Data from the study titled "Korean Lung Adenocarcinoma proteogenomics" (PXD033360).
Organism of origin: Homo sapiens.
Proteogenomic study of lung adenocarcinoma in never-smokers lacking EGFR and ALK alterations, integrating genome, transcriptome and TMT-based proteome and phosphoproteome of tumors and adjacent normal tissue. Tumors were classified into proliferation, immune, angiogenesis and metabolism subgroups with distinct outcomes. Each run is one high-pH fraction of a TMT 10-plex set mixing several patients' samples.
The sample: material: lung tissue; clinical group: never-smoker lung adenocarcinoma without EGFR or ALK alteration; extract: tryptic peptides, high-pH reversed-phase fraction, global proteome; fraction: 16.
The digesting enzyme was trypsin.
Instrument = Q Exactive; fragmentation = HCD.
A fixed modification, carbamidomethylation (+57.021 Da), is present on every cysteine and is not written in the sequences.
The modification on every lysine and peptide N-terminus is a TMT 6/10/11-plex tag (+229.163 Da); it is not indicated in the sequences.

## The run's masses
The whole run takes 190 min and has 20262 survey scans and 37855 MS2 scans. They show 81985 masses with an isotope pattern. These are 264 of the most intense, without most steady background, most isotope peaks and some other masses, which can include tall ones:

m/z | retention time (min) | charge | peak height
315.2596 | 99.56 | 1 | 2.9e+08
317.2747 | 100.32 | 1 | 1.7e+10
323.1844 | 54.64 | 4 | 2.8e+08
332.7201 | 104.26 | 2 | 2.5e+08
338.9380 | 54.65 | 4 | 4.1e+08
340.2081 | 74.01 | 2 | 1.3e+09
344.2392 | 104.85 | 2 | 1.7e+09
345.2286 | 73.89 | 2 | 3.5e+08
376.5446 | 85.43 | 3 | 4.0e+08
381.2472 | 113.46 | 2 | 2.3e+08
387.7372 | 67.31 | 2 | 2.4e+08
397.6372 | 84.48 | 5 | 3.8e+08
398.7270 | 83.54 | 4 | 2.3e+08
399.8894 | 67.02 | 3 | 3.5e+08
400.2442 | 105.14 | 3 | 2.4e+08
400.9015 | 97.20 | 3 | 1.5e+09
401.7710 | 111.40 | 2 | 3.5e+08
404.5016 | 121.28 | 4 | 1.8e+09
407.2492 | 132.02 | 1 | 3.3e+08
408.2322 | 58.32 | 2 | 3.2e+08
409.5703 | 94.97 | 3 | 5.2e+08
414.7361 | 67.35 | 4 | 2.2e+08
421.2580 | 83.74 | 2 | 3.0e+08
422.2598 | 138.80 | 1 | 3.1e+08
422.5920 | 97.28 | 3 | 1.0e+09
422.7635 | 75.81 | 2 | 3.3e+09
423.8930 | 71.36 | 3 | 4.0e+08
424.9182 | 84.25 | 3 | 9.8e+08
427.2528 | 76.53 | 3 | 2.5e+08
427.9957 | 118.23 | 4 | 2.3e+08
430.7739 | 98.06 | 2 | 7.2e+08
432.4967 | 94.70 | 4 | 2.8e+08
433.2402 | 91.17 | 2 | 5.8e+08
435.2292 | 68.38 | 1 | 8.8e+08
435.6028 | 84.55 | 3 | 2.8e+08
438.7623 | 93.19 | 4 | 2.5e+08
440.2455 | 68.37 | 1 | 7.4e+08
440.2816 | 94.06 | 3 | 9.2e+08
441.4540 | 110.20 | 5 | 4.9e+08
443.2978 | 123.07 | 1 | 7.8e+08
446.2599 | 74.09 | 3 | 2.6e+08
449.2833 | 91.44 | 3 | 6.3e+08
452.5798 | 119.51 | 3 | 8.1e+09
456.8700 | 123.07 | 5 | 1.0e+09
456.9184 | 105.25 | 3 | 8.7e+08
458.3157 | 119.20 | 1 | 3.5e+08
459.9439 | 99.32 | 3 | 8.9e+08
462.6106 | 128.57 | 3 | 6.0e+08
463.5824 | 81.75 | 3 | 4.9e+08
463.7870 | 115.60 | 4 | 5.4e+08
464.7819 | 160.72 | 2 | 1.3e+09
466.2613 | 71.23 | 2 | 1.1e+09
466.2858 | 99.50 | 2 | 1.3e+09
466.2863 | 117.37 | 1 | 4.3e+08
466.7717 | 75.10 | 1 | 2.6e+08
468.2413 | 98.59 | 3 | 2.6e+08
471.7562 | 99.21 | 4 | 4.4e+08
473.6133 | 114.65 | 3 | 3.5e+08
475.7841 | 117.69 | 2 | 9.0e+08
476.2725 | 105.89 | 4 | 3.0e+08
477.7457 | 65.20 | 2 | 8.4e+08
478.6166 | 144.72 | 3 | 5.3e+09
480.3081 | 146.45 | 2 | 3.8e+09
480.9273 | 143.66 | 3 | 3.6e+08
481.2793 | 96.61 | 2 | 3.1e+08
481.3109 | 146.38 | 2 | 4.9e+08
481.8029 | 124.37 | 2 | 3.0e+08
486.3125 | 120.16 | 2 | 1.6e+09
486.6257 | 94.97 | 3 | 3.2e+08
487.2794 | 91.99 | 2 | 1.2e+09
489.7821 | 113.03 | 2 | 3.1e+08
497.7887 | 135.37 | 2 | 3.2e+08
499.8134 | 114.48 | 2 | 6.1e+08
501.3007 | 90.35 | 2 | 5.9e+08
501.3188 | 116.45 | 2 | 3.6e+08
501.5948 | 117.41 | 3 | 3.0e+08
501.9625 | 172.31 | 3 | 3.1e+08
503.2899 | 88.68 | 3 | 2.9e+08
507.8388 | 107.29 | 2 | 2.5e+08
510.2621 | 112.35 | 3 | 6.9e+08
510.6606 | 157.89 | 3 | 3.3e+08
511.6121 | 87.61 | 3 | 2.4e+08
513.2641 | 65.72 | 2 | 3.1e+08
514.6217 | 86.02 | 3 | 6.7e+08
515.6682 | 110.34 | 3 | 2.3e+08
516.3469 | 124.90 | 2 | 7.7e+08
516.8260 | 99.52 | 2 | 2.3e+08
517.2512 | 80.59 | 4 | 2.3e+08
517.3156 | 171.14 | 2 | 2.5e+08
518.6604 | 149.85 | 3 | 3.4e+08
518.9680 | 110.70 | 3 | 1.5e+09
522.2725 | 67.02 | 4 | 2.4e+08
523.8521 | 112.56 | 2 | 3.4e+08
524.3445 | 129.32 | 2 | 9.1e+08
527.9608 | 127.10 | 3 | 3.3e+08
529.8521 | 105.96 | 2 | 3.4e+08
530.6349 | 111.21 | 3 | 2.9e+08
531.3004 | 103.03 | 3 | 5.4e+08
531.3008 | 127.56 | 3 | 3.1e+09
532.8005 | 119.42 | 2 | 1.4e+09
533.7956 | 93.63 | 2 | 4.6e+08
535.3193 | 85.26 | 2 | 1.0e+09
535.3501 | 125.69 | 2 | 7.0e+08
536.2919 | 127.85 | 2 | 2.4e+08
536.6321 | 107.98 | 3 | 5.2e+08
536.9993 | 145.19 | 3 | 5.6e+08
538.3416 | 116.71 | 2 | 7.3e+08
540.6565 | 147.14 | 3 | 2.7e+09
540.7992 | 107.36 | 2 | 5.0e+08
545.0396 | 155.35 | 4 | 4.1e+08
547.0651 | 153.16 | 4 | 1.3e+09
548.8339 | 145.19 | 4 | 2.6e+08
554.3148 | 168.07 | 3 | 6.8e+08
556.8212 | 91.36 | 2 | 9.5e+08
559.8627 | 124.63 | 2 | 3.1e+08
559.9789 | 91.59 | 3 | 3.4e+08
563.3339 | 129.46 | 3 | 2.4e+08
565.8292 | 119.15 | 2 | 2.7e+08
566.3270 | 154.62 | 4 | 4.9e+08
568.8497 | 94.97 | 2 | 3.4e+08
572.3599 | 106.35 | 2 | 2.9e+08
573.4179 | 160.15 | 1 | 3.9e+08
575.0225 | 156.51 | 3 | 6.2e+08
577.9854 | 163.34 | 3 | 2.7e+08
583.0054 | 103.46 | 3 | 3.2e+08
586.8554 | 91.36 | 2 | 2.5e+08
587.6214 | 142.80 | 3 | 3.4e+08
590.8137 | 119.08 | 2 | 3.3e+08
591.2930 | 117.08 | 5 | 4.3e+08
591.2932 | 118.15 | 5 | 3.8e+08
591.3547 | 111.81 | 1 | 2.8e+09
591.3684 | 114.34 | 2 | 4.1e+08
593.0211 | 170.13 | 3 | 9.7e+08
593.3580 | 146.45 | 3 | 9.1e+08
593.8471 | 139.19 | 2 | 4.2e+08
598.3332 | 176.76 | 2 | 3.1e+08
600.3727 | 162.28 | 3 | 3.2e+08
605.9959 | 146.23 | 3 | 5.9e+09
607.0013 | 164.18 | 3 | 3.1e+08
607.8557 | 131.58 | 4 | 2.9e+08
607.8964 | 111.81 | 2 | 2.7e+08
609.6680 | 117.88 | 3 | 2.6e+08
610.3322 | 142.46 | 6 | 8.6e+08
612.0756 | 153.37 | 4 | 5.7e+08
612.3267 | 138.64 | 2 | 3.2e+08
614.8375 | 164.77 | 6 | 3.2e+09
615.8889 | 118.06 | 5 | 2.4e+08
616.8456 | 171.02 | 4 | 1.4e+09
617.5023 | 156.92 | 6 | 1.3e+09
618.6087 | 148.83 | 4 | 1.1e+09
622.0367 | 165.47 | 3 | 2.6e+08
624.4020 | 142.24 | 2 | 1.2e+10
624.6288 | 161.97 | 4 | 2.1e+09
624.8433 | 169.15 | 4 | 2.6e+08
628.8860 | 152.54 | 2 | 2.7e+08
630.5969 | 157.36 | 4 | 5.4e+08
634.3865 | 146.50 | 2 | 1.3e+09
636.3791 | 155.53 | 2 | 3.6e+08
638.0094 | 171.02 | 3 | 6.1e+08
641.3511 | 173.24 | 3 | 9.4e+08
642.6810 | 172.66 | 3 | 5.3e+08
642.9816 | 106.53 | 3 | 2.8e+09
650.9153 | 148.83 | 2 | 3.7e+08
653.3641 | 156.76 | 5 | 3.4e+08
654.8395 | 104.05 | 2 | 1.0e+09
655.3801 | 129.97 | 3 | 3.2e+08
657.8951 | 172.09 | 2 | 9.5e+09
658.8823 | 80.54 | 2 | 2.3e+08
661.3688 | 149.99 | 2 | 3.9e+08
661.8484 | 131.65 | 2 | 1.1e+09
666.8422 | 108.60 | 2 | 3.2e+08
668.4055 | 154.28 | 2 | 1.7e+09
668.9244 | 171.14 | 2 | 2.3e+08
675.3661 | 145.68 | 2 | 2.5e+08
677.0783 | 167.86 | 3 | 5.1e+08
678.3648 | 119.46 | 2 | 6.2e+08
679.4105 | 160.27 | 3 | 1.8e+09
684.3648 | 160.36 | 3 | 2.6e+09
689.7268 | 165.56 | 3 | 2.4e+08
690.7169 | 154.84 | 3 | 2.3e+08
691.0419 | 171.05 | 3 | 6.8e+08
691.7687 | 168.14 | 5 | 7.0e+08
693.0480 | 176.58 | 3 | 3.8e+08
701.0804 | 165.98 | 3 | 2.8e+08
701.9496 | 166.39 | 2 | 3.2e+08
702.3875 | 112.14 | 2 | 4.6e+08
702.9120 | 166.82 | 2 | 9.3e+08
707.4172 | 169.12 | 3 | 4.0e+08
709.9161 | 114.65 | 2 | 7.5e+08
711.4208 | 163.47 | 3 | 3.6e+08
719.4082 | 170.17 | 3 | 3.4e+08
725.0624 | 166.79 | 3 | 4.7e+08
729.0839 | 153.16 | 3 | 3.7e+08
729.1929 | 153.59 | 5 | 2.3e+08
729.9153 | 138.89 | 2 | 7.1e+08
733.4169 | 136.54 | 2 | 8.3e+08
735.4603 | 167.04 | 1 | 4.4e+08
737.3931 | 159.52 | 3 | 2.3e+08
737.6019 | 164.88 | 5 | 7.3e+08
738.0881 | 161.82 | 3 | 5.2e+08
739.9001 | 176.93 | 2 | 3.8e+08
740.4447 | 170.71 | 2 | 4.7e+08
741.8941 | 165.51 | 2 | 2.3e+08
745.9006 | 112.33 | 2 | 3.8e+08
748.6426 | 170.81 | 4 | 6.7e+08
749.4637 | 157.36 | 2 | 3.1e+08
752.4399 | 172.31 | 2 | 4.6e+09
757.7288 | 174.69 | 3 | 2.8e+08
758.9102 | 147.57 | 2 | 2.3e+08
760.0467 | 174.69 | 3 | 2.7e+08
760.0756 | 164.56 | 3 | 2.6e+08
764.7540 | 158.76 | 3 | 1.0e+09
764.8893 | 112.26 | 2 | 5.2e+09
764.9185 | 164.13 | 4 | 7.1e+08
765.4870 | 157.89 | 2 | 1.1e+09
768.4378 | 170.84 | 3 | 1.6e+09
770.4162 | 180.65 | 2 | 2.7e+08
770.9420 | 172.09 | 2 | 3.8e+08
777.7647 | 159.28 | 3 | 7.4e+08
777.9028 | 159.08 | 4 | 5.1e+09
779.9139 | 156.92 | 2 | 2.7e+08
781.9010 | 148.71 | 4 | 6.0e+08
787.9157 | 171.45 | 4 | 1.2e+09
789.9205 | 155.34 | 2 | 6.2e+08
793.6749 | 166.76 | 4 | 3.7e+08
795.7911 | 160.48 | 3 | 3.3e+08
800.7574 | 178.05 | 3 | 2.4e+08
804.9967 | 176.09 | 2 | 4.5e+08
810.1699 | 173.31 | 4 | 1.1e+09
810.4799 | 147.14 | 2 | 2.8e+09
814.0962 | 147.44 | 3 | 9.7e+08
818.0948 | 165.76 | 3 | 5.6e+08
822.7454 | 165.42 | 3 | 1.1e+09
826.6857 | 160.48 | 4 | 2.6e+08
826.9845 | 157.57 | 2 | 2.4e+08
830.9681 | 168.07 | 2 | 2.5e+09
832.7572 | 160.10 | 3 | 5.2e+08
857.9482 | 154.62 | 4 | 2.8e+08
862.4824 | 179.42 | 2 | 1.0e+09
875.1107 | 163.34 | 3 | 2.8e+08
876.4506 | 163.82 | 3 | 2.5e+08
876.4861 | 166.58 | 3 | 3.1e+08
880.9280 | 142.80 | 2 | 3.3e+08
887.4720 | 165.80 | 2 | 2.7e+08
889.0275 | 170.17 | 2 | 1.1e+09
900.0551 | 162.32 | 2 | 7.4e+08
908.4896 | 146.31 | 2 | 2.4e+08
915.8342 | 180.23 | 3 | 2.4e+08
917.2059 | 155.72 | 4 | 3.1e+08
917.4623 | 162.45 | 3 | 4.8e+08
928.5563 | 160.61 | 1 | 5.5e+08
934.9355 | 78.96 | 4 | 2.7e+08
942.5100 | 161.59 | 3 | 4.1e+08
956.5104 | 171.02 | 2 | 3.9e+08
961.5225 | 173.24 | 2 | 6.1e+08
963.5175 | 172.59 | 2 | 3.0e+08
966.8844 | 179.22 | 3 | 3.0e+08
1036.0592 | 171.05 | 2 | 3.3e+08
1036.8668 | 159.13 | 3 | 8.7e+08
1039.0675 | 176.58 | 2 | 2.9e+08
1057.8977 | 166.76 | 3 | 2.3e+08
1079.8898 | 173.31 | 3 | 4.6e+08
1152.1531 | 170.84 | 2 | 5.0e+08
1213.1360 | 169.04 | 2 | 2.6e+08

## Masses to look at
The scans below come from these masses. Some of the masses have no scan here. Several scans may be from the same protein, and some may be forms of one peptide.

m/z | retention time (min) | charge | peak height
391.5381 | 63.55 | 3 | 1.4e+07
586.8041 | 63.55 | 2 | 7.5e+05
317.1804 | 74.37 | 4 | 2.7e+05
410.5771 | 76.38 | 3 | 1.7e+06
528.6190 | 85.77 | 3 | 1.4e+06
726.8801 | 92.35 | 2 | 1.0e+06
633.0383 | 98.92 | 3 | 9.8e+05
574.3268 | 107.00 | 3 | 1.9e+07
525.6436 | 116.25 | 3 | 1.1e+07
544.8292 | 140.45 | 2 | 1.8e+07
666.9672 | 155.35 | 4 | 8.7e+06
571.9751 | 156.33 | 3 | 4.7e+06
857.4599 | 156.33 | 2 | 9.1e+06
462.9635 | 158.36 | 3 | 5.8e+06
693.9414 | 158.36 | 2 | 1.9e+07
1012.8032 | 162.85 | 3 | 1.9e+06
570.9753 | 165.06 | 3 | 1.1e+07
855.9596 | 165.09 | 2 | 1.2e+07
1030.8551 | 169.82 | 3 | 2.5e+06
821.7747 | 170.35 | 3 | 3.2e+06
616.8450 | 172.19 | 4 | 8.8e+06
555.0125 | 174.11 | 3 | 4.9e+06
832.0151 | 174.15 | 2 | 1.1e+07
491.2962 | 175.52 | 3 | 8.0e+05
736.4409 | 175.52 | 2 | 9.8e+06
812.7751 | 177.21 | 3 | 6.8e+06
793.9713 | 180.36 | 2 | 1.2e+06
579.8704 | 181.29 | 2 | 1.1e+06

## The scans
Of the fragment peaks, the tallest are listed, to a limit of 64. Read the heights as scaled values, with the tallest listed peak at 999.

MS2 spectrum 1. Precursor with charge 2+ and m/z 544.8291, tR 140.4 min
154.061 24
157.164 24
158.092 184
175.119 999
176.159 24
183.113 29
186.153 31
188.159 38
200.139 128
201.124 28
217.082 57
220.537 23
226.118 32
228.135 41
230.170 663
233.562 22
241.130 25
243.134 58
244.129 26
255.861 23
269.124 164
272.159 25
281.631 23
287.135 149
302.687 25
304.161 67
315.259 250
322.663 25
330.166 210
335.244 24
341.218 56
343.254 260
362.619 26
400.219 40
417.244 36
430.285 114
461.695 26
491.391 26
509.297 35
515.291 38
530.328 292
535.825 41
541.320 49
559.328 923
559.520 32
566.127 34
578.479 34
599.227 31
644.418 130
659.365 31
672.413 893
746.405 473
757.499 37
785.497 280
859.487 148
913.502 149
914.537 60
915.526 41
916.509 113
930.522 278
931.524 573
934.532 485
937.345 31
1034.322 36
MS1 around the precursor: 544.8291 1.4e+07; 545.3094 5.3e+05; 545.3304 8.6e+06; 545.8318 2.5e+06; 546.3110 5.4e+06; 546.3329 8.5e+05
Assignments: 175.12 [y1]; 304.16 [y2]; 417.24 [y3]; 530.33 [y4]; 659.37 [y5]; 746.41 [y6]; 343.25 [b1]; 430.29 [b2]; 559.33 [b3]; 672.41 [b4]; 785.50 [b5]; 914.54 [b6]; 158.09 [y1-NH3]; 287.14 [y2-NH3]; 400.22 [y3-NH3]; 541.32 [b3-H2O]; 315.26 [a1]; 644.42 [a4]; 757.50 [a5]; 535.83 [precursor-H2O++]; 217.08 [internal-SE]; 243.13 [internal-EL]; 330.17 [internal-SEL]; 230.17 [intact tag]
Best match: ISELIER, probability 60%; ISELLER, probability 20%; LSEIIER, probability 20%
Leucine and isoleucine cannot be told apart here.
From: FK506-binding protein 15 (FKBP15, Q5T1M5) (or a close relative)

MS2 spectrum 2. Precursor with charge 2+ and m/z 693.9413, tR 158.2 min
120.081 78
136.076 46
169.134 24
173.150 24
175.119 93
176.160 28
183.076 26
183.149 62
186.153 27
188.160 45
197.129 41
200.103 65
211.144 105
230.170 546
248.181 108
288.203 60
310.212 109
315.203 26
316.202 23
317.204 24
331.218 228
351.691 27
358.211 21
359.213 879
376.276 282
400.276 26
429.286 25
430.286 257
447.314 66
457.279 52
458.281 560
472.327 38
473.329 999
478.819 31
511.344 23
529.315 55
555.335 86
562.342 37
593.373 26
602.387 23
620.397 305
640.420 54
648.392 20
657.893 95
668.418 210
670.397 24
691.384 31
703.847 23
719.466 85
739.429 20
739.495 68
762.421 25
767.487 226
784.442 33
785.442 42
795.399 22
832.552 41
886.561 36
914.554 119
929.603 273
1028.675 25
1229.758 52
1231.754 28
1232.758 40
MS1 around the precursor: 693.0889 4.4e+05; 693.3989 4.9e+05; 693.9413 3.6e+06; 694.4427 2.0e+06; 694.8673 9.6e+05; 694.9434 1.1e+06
Assignments: 376.28 [y1]; 473.33 [y2]; 620.40 [y3]; 719.47 [y4]; 832.55 [y5]; 929.60 [y6]; 1028.68 [y7]; 359.21 [b1]; 458.28 [b2]; 555.34 [b3]; 668.42 [b4]; 767.49 [b5]; 914.55 [b6]; 602.39 [y3-H2O]; 331.22 [a1]; 430.29 [a2]; 640.42 [a4]; 739.50 [a5]; 886.56 [a6]; 169.13 [internal-VP-CO]; 183.15 [internal-PL-CO]; 197.13 [internal-VP]; 211.14 [internal-PL]; 310.21 [internal-VPL]; 457.28 [internal-PLVF]; 120.08 [immonium F]; 230.17 [intact tag]
Best match: EVPLVFPK, probability 99%
From: Acyl-coenzyme A thioesterase 9, mitochondrial (ACOT9, Q9Y305)

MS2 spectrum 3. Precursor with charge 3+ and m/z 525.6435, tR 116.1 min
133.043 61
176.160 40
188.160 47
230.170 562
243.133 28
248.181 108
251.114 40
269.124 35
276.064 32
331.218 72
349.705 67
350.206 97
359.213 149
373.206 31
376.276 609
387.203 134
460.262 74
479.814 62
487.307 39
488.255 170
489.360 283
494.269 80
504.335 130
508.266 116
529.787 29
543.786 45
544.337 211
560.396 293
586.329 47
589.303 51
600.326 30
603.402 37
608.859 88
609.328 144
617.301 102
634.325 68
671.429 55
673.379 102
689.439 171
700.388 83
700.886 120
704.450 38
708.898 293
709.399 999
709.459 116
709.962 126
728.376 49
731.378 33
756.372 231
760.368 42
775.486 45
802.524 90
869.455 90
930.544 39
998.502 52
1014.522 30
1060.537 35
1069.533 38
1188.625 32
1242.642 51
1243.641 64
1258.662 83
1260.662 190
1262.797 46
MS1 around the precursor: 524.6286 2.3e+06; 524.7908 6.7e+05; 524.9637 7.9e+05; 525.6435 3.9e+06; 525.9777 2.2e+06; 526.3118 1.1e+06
Assignments: 376.28 [y1]; 489.36 [y2]; 560.40 [y3]; 689.44 [y4]; 802.52 [y5]; 479.81 [y6++]; 544.34 [y7++]; 608.86 [y8++]; 359.21 [b1]; 488.26 [b2]; 617.30 [b3]; 387.20 [b4++]; 508.27 [b6++]; 543.79 [b7++]; 600.33 [b8++]; 671.43 [y4-H2O]; 756.37 [b4-NH3]; 869.46 [b5-NH3]; 998.50 [b6-NH3]; 1069.53 [b7-NH3]; 331.22 [a1]; 460.26 [a2]; 589.30 [a3]; 243.13 [internal-LE]; 230.17 [intact tag]
Best match: EEERLEALK, probability 99%
From: Melanophilin (MLPH, Q9BV36)

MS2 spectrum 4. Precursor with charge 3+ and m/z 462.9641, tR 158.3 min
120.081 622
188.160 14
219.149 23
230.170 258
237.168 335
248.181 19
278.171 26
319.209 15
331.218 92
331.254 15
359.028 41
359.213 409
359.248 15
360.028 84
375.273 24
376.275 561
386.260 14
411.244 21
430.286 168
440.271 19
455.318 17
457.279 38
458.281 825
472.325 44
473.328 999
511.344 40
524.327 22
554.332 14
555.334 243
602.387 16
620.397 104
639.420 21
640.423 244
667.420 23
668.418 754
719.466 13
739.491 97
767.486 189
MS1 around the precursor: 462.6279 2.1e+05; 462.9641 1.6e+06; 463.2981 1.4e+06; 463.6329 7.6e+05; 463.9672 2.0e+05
The same neutral mass as scan 2, in a different charge state and at about the same time. Shared peaks include scan 2's b2, b3, b4, b5, y1, y2, y3 and y4.
Assignments: 376.28 [y1]; 473.33 [y2]; 237.17 [y2++]; 620.40 [y3]; 719.47 [y4]; 359.21 [b1]; 458.28 [b2]; 555.33 [b3]; 668.42 [b4]; 767.49 [b5]; 359.25 [y1-NH3]; 455.32 [y2-H2O]; 602.39 [y3-H2O]; 440.27 [b2-H2O]; 331.22 [a1]; 430.29 [a2]; 640.42 [a4]; 739.49 [a5]; 457.28 [internal-PLVF]; 554.33 [internal-PLVFP]; 120.08 [immonium F]; 230.17 [intact tag]
Best match: EVPLVFPK, probability 99%
From: Acyl-coenzyme A thioesterase 9, mitochondrial (ACOT9, Q9Y305)

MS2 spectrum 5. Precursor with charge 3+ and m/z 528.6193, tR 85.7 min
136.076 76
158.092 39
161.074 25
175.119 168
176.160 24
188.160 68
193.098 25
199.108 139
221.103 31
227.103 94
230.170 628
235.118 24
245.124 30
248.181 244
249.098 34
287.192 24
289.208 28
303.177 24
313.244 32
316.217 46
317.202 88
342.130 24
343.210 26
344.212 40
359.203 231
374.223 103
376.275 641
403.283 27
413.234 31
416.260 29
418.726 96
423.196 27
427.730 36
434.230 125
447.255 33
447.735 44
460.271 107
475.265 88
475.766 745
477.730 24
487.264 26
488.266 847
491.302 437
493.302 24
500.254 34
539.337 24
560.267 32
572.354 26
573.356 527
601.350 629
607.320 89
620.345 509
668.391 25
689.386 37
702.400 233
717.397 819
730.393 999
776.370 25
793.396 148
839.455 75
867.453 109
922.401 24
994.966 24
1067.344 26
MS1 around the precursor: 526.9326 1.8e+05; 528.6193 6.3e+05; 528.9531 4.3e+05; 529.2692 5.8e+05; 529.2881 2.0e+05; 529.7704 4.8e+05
Assignments: 376.28 [y1]; 491.30 [y2]; 620.35 [y3]; 717.40 [y4]; 359.20 [y4++]; 427.73 [y5++]; 317.20 [b1]; 374.22 [b2]; 488.27 [b3]; 601.35 [b4]; 730.39 [b5]; 867.45 [b6]; 434.23 [b6++]; 418.73 [y5-H2O++]; 289.21 [a1]; 460.27 [a3]; 573.36 [a4]; 702.40 [a5]; 839.46 [a6]; 199.11 [internal-PE-CO]; 227.10 [internal-PE]; 235.12 [internal-HP]; 342.13 [internal-PED]; 230.17 [intact tag]
Best match: SGNIEHPEDK, probability 99%
From: Alpha-1,3-mannosyl-glycoprotein 4-beta-N-acetylglucosaminyltransferase B (MGAT4B, Q9UQ53)

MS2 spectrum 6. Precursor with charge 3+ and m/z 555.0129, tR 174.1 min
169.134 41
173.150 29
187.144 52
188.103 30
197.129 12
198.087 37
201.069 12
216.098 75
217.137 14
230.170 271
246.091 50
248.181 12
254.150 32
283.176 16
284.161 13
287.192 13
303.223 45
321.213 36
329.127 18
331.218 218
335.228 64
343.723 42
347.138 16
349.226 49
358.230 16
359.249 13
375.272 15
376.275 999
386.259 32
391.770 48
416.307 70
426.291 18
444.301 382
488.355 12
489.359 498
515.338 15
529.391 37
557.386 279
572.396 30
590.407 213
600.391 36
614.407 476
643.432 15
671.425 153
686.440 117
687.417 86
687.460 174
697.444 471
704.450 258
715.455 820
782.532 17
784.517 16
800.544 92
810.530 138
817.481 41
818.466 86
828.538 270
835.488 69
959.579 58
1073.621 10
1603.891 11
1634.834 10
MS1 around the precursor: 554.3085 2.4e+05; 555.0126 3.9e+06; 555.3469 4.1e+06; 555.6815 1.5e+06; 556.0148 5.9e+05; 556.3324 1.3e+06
Assignments: 376.28 [y1]; 489.36 [y2]; 590.41 [y3]; 704.45 [y4]; 835.49 [y5]; 331.22 [b1]; 444.30 [b2]; 557.39 [b3]; 614.41 [b4]; 715.46 [b5]; 828.54 [b6]; 959.58 [b7]; 1073.62 [b8]; 359.25 [y1-NH3]; 572.40 [y3-H2O]; 287.19 [y3-NH3++]; 686.44 [y4-H2O]; 687.42 [y4-NH3]; 343.72 [y4-H2O++]; 817.48 [y5-H2O]; 818.47 [y5-NH3]; 426.29 [b2-H2O]; 697.44 [b5-H2O]; 810.53 [b6-H2O]; 303.22 [a1]; 416.31 [a2]; 529.39 [a3]; 687.46 [a5]; 800.54 [a6]; 188.10 [internal-NT-CO]; 198.09 [internal-NT-H2O]; 216.10 [internal-NT]; 246.09 [internal-MN]; 329.13 [internal-MNT-H2O]; 347.14 [internal-MNT]; 230.17 [intact tag]
Best match: TILGTIMNTIK, probability 99%
From: FK506-binding protein 15 (FKBP15, Q5T1M5)

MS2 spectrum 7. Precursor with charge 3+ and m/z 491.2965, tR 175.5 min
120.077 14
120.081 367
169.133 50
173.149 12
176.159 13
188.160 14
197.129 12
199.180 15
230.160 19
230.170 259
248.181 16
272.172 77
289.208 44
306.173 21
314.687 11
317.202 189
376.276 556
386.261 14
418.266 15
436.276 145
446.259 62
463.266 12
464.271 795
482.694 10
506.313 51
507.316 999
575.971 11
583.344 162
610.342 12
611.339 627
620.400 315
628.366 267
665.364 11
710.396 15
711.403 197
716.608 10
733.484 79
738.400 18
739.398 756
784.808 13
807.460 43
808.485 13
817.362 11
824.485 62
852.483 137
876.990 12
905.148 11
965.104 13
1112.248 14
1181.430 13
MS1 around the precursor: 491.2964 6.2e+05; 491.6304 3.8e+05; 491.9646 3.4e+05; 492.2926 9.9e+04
Assignments: 376.28 [y1]; 507.32 [y2]; 620.40 [y3]; 733.48 [y4]; 317.20 [b1]; 464.27 [b2]; 611.34 [b3]; 739.40 [b4]; 852.48 [b5]; 446.26 [b2-H2O]; 289.21 [a1]; 436.28 [a2]; 583.34 [a3]; 711.40 [a4]; 824.49 [a5]; 120.08 [immonium F]; 230.17 [intact tag]
Best match: SFFQLLMK, probability 99%
From: Normal mucosa of esophagus-specific gene 1 protein (NMES1, Q9C002)

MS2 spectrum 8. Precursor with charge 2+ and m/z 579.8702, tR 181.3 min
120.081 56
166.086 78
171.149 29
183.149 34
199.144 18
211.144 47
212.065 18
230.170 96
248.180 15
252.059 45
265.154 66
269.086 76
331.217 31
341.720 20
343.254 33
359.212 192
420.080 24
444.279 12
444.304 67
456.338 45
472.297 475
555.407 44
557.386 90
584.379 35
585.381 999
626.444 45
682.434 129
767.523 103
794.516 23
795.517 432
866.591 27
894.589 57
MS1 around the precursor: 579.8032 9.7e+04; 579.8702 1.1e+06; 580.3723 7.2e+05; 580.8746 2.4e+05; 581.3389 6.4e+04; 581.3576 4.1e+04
Assignments: 166.09 [y1]; 265.15 [y2]; 359.21 [b1]; 472.30 [b2]; 585.38 [b3]; 682.43 [b4]; 795.52 [b5]; 894.59 [b6]; 331.22 [a1]; 444.30 [a2]; 557.39 [a3]; 767.52 [a5]; 866.59 [a6]; 171.15 [internal-VV-CO]; 183.15 [internal-IP-CO]; 199.14 [internal-VV]; 211.14 [internal-IP]; 120.08 [immonium F]; 230.17 [intact tag]
Best match: ELIPLVVF, probability 99%
From: Normal mucosa of esophagus-specific gene 1 protein (NMES1, Q9C002)

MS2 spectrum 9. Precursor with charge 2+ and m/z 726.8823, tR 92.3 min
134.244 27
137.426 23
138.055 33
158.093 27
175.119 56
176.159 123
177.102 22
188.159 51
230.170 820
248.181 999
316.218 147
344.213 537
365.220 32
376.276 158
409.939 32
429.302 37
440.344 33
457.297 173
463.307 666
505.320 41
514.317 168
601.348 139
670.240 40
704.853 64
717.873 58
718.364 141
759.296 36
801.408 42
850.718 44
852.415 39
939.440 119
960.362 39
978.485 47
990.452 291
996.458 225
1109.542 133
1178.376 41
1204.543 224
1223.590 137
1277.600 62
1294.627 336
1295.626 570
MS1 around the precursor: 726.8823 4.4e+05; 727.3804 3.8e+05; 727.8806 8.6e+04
Assignments: none made
Best match: unidentified

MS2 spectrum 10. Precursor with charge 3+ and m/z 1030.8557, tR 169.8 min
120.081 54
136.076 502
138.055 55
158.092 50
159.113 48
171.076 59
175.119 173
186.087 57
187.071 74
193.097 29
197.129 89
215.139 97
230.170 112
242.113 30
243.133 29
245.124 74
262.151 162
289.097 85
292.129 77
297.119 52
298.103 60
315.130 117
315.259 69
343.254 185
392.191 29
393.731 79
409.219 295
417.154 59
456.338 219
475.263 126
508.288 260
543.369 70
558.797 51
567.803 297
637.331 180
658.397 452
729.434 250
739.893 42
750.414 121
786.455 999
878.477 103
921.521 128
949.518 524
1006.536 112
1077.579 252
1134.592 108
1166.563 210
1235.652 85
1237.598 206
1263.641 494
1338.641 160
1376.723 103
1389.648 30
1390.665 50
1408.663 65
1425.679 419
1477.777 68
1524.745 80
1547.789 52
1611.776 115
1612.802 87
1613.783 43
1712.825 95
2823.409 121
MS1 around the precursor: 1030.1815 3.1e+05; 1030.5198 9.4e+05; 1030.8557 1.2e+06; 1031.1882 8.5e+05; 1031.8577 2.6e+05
Assignments: 175.12 [y1]; 262.15 [y2]; 409.22 [y3]; 508.29 [y4]; 637.33 [y5]; 750.41 [y6]; 878.48 [y7]; 1006.54 [y8]; 1166.56 [y9]; 1237.60 [y10]; 1338.64 [y11]; 1425.68 [y12]; 1524.75 [y13]; 1611.78 [y14]; 1712.83 [y15]; 343.25 [b1]; 456.34 [b2]; 543.37 [b3]; 658.40 [b4]; 729.43 [b5]; 786.46 [b6]; 949.52 [b7]; 1077.58 [b8]; 1134.59 [b9]; 1263.64 [b10]; 1376.72 [b11]; 1477.78 [b12]; 158.09 [y1-NH3]; 245.12 [y2-NH3]; 392.19 [y3-NH3]; 1408.66 [y12-NH3]; 1547.79 [b13-NH3]; 315.26 [a1]; 921.52 [a7]; 1235.65 [a10]; 186.09 [internal-QG]; 187.07 [internal-DA]; 197.13 [internal-IT-H2O]; 215.14 [internal-IT]; 243.13 [internal-EI]; 289.10 [internal-CQ]; 292.13 [internal-YQ]; 297.12 [internal-QGE-H2O]; 315.13 [internal-QGE]; 417.15 [internal-CQQ]; 120.08 [immonium F]; 136.08 [immonium Y]; 230.17 [intact tag]
Best match: LISDAGYQGEITSVSTACQQLEVFSR via the M+2 peak, probability 99%
From: Negative elongation factor C/D (NELFCD, Q8IXH7)

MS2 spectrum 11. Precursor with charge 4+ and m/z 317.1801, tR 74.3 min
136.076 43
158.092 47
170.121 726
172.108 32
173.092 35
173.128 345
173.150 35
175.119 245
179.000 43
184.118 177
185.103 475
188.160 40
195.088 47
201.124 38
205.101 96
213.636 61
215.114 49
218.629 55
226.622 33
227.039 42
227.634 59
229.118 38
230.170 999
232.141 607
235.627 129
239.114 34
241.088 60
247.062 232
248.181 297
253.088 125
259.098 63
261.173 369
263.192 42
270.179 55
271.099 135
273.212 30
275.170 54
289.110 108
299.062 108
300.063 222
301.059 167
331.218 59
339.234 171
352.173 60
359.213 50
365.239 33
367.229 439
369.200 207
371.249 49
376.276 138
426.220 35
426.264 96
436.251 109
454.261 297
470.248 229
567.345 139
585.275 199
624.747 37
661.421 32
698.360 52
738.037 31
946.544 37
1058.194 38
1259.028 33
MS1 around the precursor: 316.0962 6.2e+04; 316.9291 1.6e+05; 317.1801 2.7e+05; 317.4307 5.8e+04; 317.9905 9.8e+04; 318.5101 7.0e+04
Assignments: 175.12 [y1]; 232.14 [y2]; 369.20 [y3]; 185.10 [y3++]; 470.25 [y4]; 235.63 [y4++]; 585.28 [y5]; 698.36 [y6]; 367.23 [b1]; 184.12 [b1++]; 454.26 [b2]; 227.63 [b2++]; 567.35 [b3]; 158.09 [y1-NH3]; 215.11 [y2-NH3]; 352.17 [y3-NH3]; 226.62 [y4-H2O++]; 436.25 [b2-H2O]; 218.63 [b2-H2O++]; 275.17 [b3-H2O++]; 339.23 [a1]; 426.26 [a2]; 173.13 [internal-SI-CO]; 195.09 [internal-HG]; 201.12 [internal-SI]; 229.12 [internal-LD]; 239.11 [internal-TH]; 230.17 [intact tag]
Best match: HSILDTHGR via the M+1 peak, probability 99%
From: Isoform C15orf38-AP3S2 of Arpin (ARPIN, Q7Z6K5-2) (or a close relative)

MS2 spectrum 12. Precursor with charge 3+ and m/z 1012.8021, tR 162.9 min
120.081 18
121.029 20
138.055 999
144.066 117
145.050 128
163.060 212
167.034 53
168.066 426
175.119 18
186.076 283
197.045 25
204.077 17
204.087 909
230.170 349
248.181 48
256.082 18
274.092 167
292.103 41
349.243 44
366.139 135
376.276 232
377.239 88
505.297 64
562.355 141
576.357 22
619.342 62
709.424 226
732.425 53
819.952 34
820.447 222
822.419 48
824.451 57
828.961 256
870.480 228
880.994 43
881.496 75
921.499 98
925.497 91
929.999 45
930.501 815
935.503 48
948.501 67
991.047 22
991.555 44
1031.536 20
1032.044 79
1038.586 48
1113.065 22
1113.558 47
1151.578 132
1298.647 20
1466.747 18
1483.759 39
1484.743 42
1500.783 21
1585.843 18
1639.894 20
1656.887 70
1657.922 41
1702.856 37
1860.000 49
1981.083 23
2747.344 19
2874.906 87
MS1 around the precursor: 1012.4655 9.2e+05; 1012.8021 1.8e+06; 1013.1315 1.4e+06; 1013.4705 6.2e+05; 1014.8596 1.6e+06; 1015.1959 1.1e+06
Assignments: 376.28 [y1]; 562.36 [y2]; 709.42 [y3]; 824.45 [y4]; 925.50 [y5]; 1038.59 [y6]; 377.24 [b1]; 505.30 [b2]; 619.34 [b3]; 732.43 [b4]; 948.50 [b6]; 349.24 [a1]; 138.06 [ox HexNAc fragment]; 144.07 [ox HexNAc fragment]; 168.07 [ox HexNAc-2H2O]; 186.08 [ox HexNAc-H2O]; 204.09 [ox HexNAc]; 366.14 [ox HexHexNAc]; 828.96 [Y0++]; 1032.04 [Y2++]; 1113.07 [Y3++]; 1860.00 [Y1]; 120.08 [immonium F]; 230.17 [intact tag]; 1113.56 [Y3++ isotope]
Best match: FQNITDFWK with an N-glycan of about 1378 Da, composition not settled, taking the precursor as the M+1 isotope peak, probability 90%
From: Isoform 4 of Inhibitor of nuclear factor kappa-B kinase-interacting protein (IKBIP, Q70UQ0-4)

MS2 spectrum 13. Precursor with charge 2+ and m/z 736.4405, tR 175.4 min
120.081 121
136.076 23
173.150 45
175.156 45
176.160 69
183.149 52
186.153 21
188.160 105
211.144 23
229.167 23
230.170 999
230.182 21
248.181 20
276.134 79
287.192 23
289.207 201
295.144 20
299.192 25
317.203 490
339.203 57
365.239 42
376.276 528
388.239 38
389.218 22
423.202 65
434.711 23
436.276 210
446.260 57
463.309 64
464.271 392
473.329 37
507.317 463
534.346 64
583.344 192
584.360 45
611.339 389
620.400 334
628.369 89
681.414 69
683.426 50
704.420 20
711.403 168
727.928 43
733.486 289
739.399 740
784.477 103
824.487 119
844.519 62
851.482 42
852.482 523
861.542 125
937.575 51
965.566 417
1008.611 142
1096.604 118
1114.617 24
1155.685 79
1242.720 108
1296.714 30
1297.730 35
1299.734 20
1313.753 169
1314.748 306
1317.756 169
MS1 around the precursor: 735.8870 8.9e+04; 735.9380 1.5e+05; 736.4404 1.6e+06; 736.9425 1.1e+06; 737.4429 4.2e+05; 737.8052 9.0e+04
Same neutral mass as scan 7, at another charge and at about the same time. The peaks in common include that scan's b2, b3, b4, b5, y1, y2, y3 and y4.
Assignments: 376.28 [y1]; 507.32 [y2]; 620.40 [y3]; 733.49 [y4]; 861.54 [y5]; 1008.61 [y6]; 1155.69 [y7]; 317.20 [b1]; 464.27 [b2]; 611.34 [b3]; 739.40 [b4]; 852.48 [b5]; 965.57 [b6]; 1096.60 [b7]; 844.52 [y5-NH3]; 446.26 [b2-H2O]; 289.21 [a1]; 436.28 [a2]; 583.34 [a3]; 711.40 [a4]; 824.49 [a5]; 937.58 [a6]; 727.93 [precursor-NH3++]; 276.13 [internal-FQ]; 295.14 [internal-FF]; 389.22 [internal-FQL]; 423.20 [internal-FFQ]; 120.08 [immonium F]; 230.17 [intact tag]
Best match: SFFQLLMK, probability 99%
From: Normal mucosa of esophagus-specific gene 1 protein (NMES1, Q9C002)

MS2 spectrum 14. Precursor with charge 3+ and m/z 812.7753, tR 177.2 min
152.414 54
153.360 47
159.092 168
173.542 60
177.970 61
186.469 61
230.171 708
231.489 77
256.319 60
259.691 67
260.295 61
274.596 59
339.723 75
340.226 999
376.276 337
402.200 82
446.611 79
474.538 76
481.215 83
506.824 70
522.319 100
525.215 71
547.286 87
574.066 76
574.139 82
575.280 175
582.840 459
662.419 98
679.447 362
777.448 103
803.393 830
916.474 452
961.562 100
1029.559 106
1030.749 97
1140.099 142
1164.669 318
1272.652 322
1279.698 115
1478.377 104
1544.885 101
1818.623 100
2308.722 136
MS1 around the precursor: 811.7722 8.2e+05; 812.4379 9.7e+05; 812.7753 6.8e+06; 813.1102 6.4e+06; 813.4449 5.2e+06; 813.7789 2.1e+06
Assignments: 376.28 [y1]; 679.45 [y3]; 340.23 [y3++]; 1164.67 [y7]; 582.84 [y7++]; 1279.70 [y8]; 575.28 [b3]; 803.39 [b5]; 916.47 [b6]; 1029.56 [b7]; 1272.65 [b9]; 662.42 [y3-NH3]; 777.45 [y4-NH3]; 961.56 [y6-NH3]; 547.29 [a3]; 159.09 [immonium W]; 230.17 [intact tag]
Best match: CGQLDLLQDWLADFRK, probability 99%
From: Sphingomyelin phosphodiesterase 3 (SMPD3, Q9NY59)

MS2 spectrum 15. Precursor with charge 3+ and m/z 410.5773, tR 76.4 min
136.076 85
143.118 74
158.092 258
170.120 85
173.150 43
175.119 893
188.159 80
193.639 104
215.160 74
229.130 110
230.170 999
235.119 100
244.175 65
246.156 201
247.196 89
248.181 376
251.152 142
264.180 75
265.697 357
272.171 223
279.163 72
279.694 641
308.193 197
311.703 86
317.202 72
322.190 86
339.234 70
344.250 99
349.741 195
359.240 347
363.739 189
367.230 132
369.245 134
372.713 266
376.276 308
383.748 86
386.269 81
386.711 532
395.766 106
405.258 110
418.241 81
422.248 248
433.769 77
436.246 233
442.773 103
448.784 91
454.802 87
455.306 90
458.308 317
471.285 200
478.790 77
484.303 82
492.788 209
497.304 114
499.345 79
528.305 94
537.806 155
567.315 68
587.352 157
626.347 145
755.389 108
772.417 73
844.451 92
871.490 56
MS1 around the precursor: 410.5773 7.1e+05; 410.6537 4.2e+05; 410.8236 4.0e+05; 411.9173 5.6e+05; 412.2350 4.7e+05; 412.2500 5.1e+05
Assignments: 175.12 [y1]; 246.16 [y2]; 359.24 [y3]; 458.31 [y4]; 587.35 [y5]; 844.45 [y7]; 386.27 [b1]; 193.64 [b1++]; 322.19 [b3++]; 772.42 [b4]; 386.71 [b4++]; 871.49 [b5]; 436.25 [b5++]; 492.79 [b6++]; 528.31 [b7++]; 158.09 [y1-NH3]; 229.13 [y2-NH3]; 497.30 [b2-NH3]; 626.35 [b3-NH3]; 755.39 [b4-NH3]; 230.17 [intact tag]
Best match: RQEEVLAR, probability 99%
From: Centrosome-associated protein CEP250 (CEP250, Q9BV73)

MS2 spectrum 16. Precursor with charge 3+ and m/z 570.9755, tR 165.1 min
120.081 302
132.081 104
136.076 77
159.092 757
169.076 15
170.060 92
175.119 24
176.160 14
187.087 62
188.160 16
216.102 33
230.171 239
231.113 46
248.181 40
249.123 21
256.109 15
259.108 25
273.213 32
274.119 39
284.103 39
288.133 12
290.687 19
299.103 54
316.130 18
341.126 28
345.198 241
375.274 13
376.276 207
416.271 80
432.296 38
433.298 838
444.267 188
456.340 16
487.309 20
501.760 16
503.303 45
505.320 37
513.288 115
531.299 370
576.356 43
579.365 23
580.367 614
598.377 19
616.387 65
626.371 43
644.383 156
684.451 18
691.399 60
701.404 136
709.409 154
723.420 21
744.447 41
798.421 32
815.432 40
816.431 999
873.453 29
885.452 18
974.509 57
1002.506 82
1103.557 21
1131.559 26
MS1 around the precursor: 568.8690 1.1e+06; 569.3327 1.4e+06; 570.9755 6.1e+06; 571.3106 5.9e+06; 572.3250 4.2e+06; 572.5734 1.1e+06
Assignments: 376.28 [y1]; 433.30 [y2]; 580.37 [y3]; 290.69 [y3++]; 709.41 [y4]; 345.20 [b1]; 444.27 [b2]; 531.30 [b3]; 644.38 [b4]; 701.40 [b5]; 816.43 [b6]; 1002.51 [b7]; 1131.56 [b8]; 691.40 [y4-H2O]; 513.29 [b3-H2O]; 626.37 [b4-H2O]; 798.42 [b6-H2O]; 416.27 [a2]; 503.30 [a3]; 616.39 [a4]; 1103.56 [a8]; 288.13 [internal-WE-CO]; 316.13 [internal-WE]; 120.08 [immonium F]; 159.09 [immonium W]; 230.17 [intact tag]
Best match: DVSLGDWEFGK, probability 99%
From: 182 kDa tankyrase-1-binding protein (TNKS1BP1, Q9C0C2)

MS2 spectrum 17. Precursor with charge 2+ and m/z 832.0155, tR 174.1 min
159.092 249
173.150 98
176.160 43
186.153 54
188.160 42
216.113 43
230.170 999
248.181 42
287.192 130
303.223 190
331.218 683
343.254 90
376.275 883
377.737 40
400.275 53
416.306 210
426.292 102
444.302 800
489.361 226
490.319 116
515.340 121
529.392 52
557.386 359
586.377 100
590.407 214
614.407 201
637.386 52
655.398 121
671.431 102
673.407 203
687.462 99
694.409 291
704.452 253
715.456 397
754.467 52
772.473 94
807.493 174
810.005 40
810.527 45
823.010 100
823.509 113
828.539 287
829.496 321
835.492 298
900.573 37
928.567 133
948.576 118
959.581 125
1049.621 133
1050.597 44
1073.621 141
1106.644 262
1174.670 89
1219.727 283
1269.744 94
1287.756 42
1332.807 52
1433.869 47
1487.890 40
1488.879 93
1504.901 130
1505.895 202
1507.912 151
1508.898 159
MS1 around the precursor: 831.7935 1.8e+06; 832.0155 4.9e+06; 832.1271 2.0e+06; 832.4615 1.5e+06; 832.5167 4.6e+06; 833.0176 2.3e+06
The same neutral mass as scan 6, at another charge and at about the same time. Recurring here: scan 6's b6, b7, b8, y1, y2, y3, y4 and y5.
Assignments: 376.28 [y1]; 489.36 [y2]; 590.41 [y3]; 704.45 [y4]; 835.49 [y5]; 948.58 [y6]; 1049.62 [y7]; 1106.64 [y8]; 1219.73 [y9]; 1332.81 [y10]; 331.22 [b1]; 444.30 [b2]; 557.39 [b3]; 614.41 [b4]; 715.46 [b5]; 828.54 [b6]; 959.58 [b7]; 1073.62 [b8]; 1174.67 [b9]; 1287.76 [b10]; 426.29 [b2-H2O]; 810.53 [b6-H2O]; 1269.74 [b10-H2O]; 303.22 [a1]; 416.31 [a2]; 529.39 [a3]; 687.46 [a5]; 823.01 [precursor-H2O++]; 823.51 [precursor-NH3++]; 230.17 [intact tag]
Best match: TILGTIMNTIK, probability 99%
From: FK506-binding protein 15 (FKBP15, Q5T1M5)

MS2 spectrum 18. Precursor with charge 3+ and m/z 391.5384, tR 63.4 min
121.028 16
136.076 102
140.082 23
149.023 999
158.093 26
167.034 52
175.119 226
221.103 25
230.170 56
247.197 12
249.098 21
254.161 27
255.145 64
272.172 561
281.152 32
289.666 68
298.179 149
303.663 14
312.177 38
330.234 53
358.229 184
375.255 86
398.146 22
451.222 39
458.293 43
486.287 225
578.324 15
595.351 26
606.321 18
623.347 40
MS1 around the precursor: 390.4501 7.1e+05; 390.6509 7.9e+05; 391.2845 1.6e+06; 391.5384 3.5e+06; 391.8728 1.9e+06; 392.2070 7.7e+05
Assignments: 175.12 [y1]; 272.17 [y2]; 358.23 [b1]; 486.29 [b2]; 623.35 [b3]; 312.18 [b3++]; 451.22 [b5++]; 158.09 [y1-NH3]; 254.16 [y2-H2O]; 255.15 [y2-NH3]; 606.32 [b3-NH3]; 303.66 [b3-NH3++]; 330.23 [a1]; 458.29 [a2]; 595.35 [a3]; 136.08 [immonium Y]; 230.17 [intact tag]
Best match: QQHYDPR, probability 95%
From: Collagen alpha-1(X) chain (COL10A1, Q03692)

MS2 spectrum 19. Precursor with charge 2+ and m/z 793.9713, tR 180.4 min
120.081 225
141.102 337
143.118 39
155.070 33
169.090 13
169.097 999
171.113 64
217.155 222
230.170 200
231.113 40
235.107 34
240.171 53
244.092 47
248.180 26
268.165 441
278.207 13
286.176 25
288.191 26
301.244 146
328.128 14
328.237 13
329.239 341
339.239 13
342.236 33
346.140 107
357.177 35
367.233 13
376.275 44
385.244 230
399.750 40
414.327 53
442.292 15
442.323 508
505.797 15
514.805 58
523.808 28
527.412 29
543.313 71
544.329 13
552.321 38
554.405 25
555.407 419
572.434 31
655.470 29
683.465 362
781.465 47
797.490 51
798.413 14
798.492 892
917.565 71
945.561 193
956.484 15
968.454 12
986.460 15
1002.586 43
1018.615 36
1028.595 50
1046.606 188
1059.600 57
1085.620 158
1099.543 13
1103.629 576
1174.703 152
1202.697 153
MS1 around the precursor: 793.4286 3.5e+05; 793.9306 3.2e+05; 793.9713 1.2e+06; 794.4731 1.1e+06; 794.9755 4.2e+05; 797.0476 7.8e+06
Assignments: 217.16 [y2]; 288.19 [y3]; 385.24 [y4]; 329.24 [b1]; 442.32 [b2]; 555.41 [b3]; 683.47 [b4]; 798.49 [b5]; 945.56 [b6]; 1046.61 [b7]; 1103.63 [b8]; 1202.70 [b9]; 367.23 [y4-H2O]; 781.47 [b5-NH3]; 1028.60 [b7-H2O]; 1085.62 [b8-H2O]; 301.24 [a1]; 414.33 [a2]; 527.41 [a3]; 655.47 [a4]; 917.57 [a6]; 1018.62 [a7]; 1174.70 [a9]; 141.10 [internal-PA-CO]; 143.12 [internal-AV-CO]; 169.10 [internal-PA]; 171.11 [internal-AV]; 244.09 [internal-QD]; 268.17 [internal-VPA]; 357.18 [internal-LQD]; 120.08 [immonium F]; 230.17 [intact tag]
Best match: VILQDFTGVPAVV, probability 99%
From: Cytoplasmic aconitate hydratase (ACO1, P21399)

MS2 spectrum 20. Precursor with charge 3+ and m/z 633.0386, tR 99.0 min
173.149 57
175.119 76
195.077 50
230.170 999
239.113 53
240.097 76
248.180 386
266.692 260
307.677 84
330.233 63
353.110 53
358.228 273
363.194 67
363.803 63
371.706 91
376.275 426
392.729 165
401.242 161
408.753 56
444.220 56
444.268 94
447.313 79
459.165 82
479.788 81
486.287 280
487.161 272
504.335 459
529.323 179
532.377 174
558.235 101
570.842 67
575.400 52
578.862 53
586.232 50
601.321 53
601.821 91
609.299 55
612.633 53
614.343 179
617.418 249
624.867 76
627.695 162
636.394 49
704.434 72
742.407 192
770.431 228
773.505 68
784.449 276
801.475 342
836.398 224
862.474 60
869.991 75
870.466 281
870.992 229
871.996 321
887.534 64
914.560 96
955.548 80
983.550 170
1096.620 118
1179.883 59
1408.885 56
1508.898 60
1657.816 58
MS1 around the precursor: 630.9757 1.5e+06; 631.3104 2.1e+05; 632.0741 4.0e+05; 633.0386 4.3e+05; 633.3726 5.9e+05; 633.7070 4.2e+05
Assignments: 376.28 [y1]; 532.38 [y2]; 266.69 [y2++]; 801.48 [y5]; 401.24 [y5++]; 914.56 [y6]; 358.23 [b1]; 486.29 [b2]; 614.34 [b3]; 742.41 [b4]; 870.47 [b5]; 983.55 [b6]; 1096.62 [b7]; 784.45 [y5-NH3]; 392.73 [y5-NH3++]; 330.23 [a1]; 955.55 [a6]; 230.17 [intact tag]
Best match: QQQQQLLPGDRK, probability 99%
From: Misshapen-like kinase 1 (MINK1, Q8N4C8)

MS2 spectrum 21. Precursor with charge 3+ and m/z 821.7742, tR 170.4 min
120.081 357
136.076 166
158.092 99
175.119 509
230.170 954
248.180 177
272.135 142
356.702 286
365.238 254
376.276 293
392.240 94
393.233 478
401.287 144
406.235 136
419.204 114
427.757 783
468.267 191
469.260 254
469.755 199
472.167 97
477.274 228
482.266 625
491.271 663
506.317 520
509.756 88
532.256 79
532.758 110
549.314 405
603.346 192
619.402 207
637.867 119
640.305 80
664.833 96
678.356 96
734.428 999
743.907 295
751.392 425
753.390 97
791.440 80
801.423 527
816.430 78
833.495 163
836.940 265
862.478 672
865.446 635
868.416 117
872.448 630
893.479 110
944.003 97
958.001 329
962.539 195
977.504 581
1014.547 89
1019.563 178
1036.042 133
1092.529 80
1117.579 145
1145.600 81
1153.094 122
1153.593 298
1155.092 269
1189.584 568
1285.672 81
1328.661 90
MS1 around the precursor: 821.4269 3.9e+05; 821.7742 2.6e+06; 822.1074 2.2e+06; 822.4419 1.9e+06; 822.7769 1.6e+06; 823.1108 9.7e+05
Assignments: 175.12 [y1]; 549.31 [y4]; 678.36 [y5]; 791.44 [y6]; 862.48 [y7]; 977.50 [y8]; 1092.53 [y9]; 1189.58 [y10]; 751.39 [y13++]; 865.45 [y15++]; 1036.04 [y18++]; 393.23 [b1]; 506.32 [b2]; 619.40 [b3]; 734.43 [b4]; 833.50 [b5]; 962.54 [b6]; 1019.56 [b7]; 637.87 [b9++]; 743.91 [b11++]; 801.42 [b12++]; 836.94 [b13++]; 893.48 [b14++]; 958.00 [b15++]; 1014.55 [b16++]; 158.09 [y1-NH3]; 272.14 [y2-NH3]; 419.20 [y3-NH3]; 1328.66 [y11-NH3]; 664.83 [y11-NH3++]; 365.24 [a1]; 120.08 [immonium F]; 136.08 [immonium Y]; 230.17 [intact tag]
Best match: YLIDVEGVRPDDAIELFNR, probability 99%
From: RNA/RNP complex-1-interacting phosphatase (DUSP11, O75319)

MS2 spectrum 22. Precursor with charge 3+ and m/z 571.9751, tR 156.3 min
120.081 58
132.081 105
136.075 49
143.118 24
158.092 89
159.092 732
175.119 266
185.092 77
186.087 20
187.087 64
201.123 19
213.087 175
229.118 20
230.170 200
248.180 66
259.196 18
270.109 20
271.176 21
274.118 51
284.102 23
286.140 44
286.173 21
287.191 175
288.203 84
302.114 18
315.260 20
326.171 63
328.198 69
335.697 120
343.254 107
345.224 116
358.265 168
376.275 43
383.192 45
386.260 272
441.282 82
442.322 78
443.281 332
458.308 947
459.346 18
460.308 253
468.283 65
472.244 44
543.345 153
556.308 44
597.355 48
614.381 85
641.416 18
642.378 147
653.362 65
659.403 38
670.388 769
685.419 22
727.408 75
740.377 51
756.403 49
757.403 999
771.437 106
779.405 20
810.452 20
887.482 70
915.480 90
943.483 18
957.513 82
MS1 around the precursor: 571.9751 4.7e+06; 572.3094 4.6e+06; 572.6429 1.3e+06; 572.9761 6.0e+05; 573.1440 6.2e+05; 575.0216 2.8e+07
Assignments: 175.12 [y1]; 288.20 [y2]; 345.22 [y3]; 458.31 [y4]; 670.39 [y6]; 335.70 [y6++]; 771.44 [y7]; 957.51 [y8]; 287.19 [b1]; 386.26 [b2]; 443.28 [b3]; 642.38 [b5]; 757.40 [b6]; 943.48 [b7]; 158.09 [y1-NH3]; 271.18 [y2-NH3]; 328.20 [y3-NH3]; 441.28 [y4-NH3]; 556.31 [y5-NH3]; 653.36 [y6-NH3]; 740.38 [b6-NH3]; 259.20 [a1]; 358.27 [a2]; 614.38 [a5]; 185.09 [internal-PD-CO]; 186.09 [internal-GQ]; 201.12 [internal-DL-CO]; 213.09 [internal-PD]; 229.12 [internal-DL]; 274.12 [internal-DW-CO]; 286.14 [internal-DLG]; 302.11 [internal-DW]; 326.17 [internal-PDL]; 383.19 [internal-PDLG]; 159.09 [immonium W]; 230.17 [intact tag]
Best match: GVGQADWTPDLGLR, probability 99%
From: 182 kDa tankyrase-1-binding protein (TNKS1BP1, Q9C0C2)

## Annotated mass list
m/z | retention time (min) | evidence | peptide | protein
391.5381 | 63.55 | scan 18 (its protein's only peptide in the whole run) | QQHYDPR | COL10A1 (rests on one peptide)
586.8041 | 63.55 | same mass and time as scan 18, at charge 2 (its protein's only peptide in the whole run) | QQHYDPR | COL10A1 (rests on one peptide)
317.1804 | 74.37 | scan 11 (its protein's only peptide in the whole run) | HSILDTHGR via the M+1 peak | ARPIN (or a close relative) (rests on one peptide)
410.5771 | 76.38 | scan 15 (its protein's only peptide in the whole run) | RQEEVLAR | CEP250 (rests on one peptide)
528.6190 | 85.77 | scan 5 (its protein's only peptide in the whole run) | SGNIEHPEDK | MGAT4B (rests on one peptide)
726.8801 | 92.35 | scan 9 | not assigned | -
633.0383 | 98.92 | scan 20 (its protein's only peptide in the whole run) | QQQQQLLPGDRK | MINK1 (rests on one peptide)
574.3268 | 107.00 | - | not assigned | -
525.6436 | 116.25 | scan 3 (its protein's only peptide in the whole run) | EEERLEALK | MLPH (rests on one peptide)
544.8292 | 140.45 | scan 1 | ISELIER (I or L uncertain) | FKBP15 (or a close relative)
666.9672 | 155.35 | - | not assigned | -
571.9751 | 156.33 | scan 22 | GVGQADWTPDLGLR | TNKS1BP1
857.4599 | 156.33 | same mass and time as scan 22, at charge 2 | GVGQADWTPDLGLR | TNKS1BP1
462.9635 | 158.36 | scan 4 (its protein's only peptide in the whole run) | EVPLVFPK | ACOT9 (rests on one peptide)
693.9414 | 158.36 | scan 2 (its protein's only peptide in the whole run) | EVPLVFPK | ACOT9 (rests on one peptide)
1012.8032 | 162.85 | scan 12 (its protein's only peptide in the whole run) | FQNITDFWK with an N-glycan of about 1378 Da, composition not settled, taking the precursor as the M+1 isotope peak | IKBIP (rests on one peptide)
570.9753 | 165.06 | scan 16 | DVSLGDWEFGK | TNKS1BP1
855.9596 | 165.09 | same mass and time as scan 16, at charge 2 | DVSLGDWEFGK | TNKS1BP1
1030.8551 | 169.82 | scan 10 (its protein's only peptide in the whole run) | LISDAGYQGEITSVSTACQQLEVFSR via the M+2 peak | NELFCD (rests on one peptide)
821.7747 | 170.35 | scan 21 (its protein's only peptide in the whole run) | YLIDVEGVRPDDAIELFNR | DUSP11 (rests on one peptide)
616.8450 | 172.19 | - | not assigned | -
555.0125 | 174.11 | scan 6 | TILGTIMNTIK | FKBP15
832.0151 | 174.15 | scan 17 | TILGTIMNTIK | FKBP15
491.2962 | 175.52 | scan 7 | SFFQLLMK | NMES1
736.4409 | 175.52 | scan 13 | SFFQLLMK | NMES1
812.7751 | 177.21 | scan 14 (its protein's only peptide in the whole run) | CGQLDLLQDWLADFRK | SMPD3 (rests on one peptide)
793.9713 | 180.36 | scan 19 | VILQDFTGVPAVV | ACO1
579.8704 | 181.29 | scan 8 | ELIPLVVF | NMES1

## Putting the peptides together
- Scans 1, 6 and 17: 2 peptides of FK506-binding protein 15 (FKBP15, Q5T1M5). These scans cover residues 595-601 and 912-922 of its 1219 residues. 1 of the peptides could also come from a close relative.
- Scans 7, 8 and 13: 2 peptides of Normal mucosa of esophagus-specific gene 1 protein (NMES1, Q9C002). These scans cover residues 2-9 and 12-19 of its 83 residues.
- Scans 16 and 22: 2 peptides of 182 kDa tankyrase-1-binding protein (TNKS1BP1, Q9C0C2). These scans cover residues 880-890 and 1275-1288 of its 1729 residues.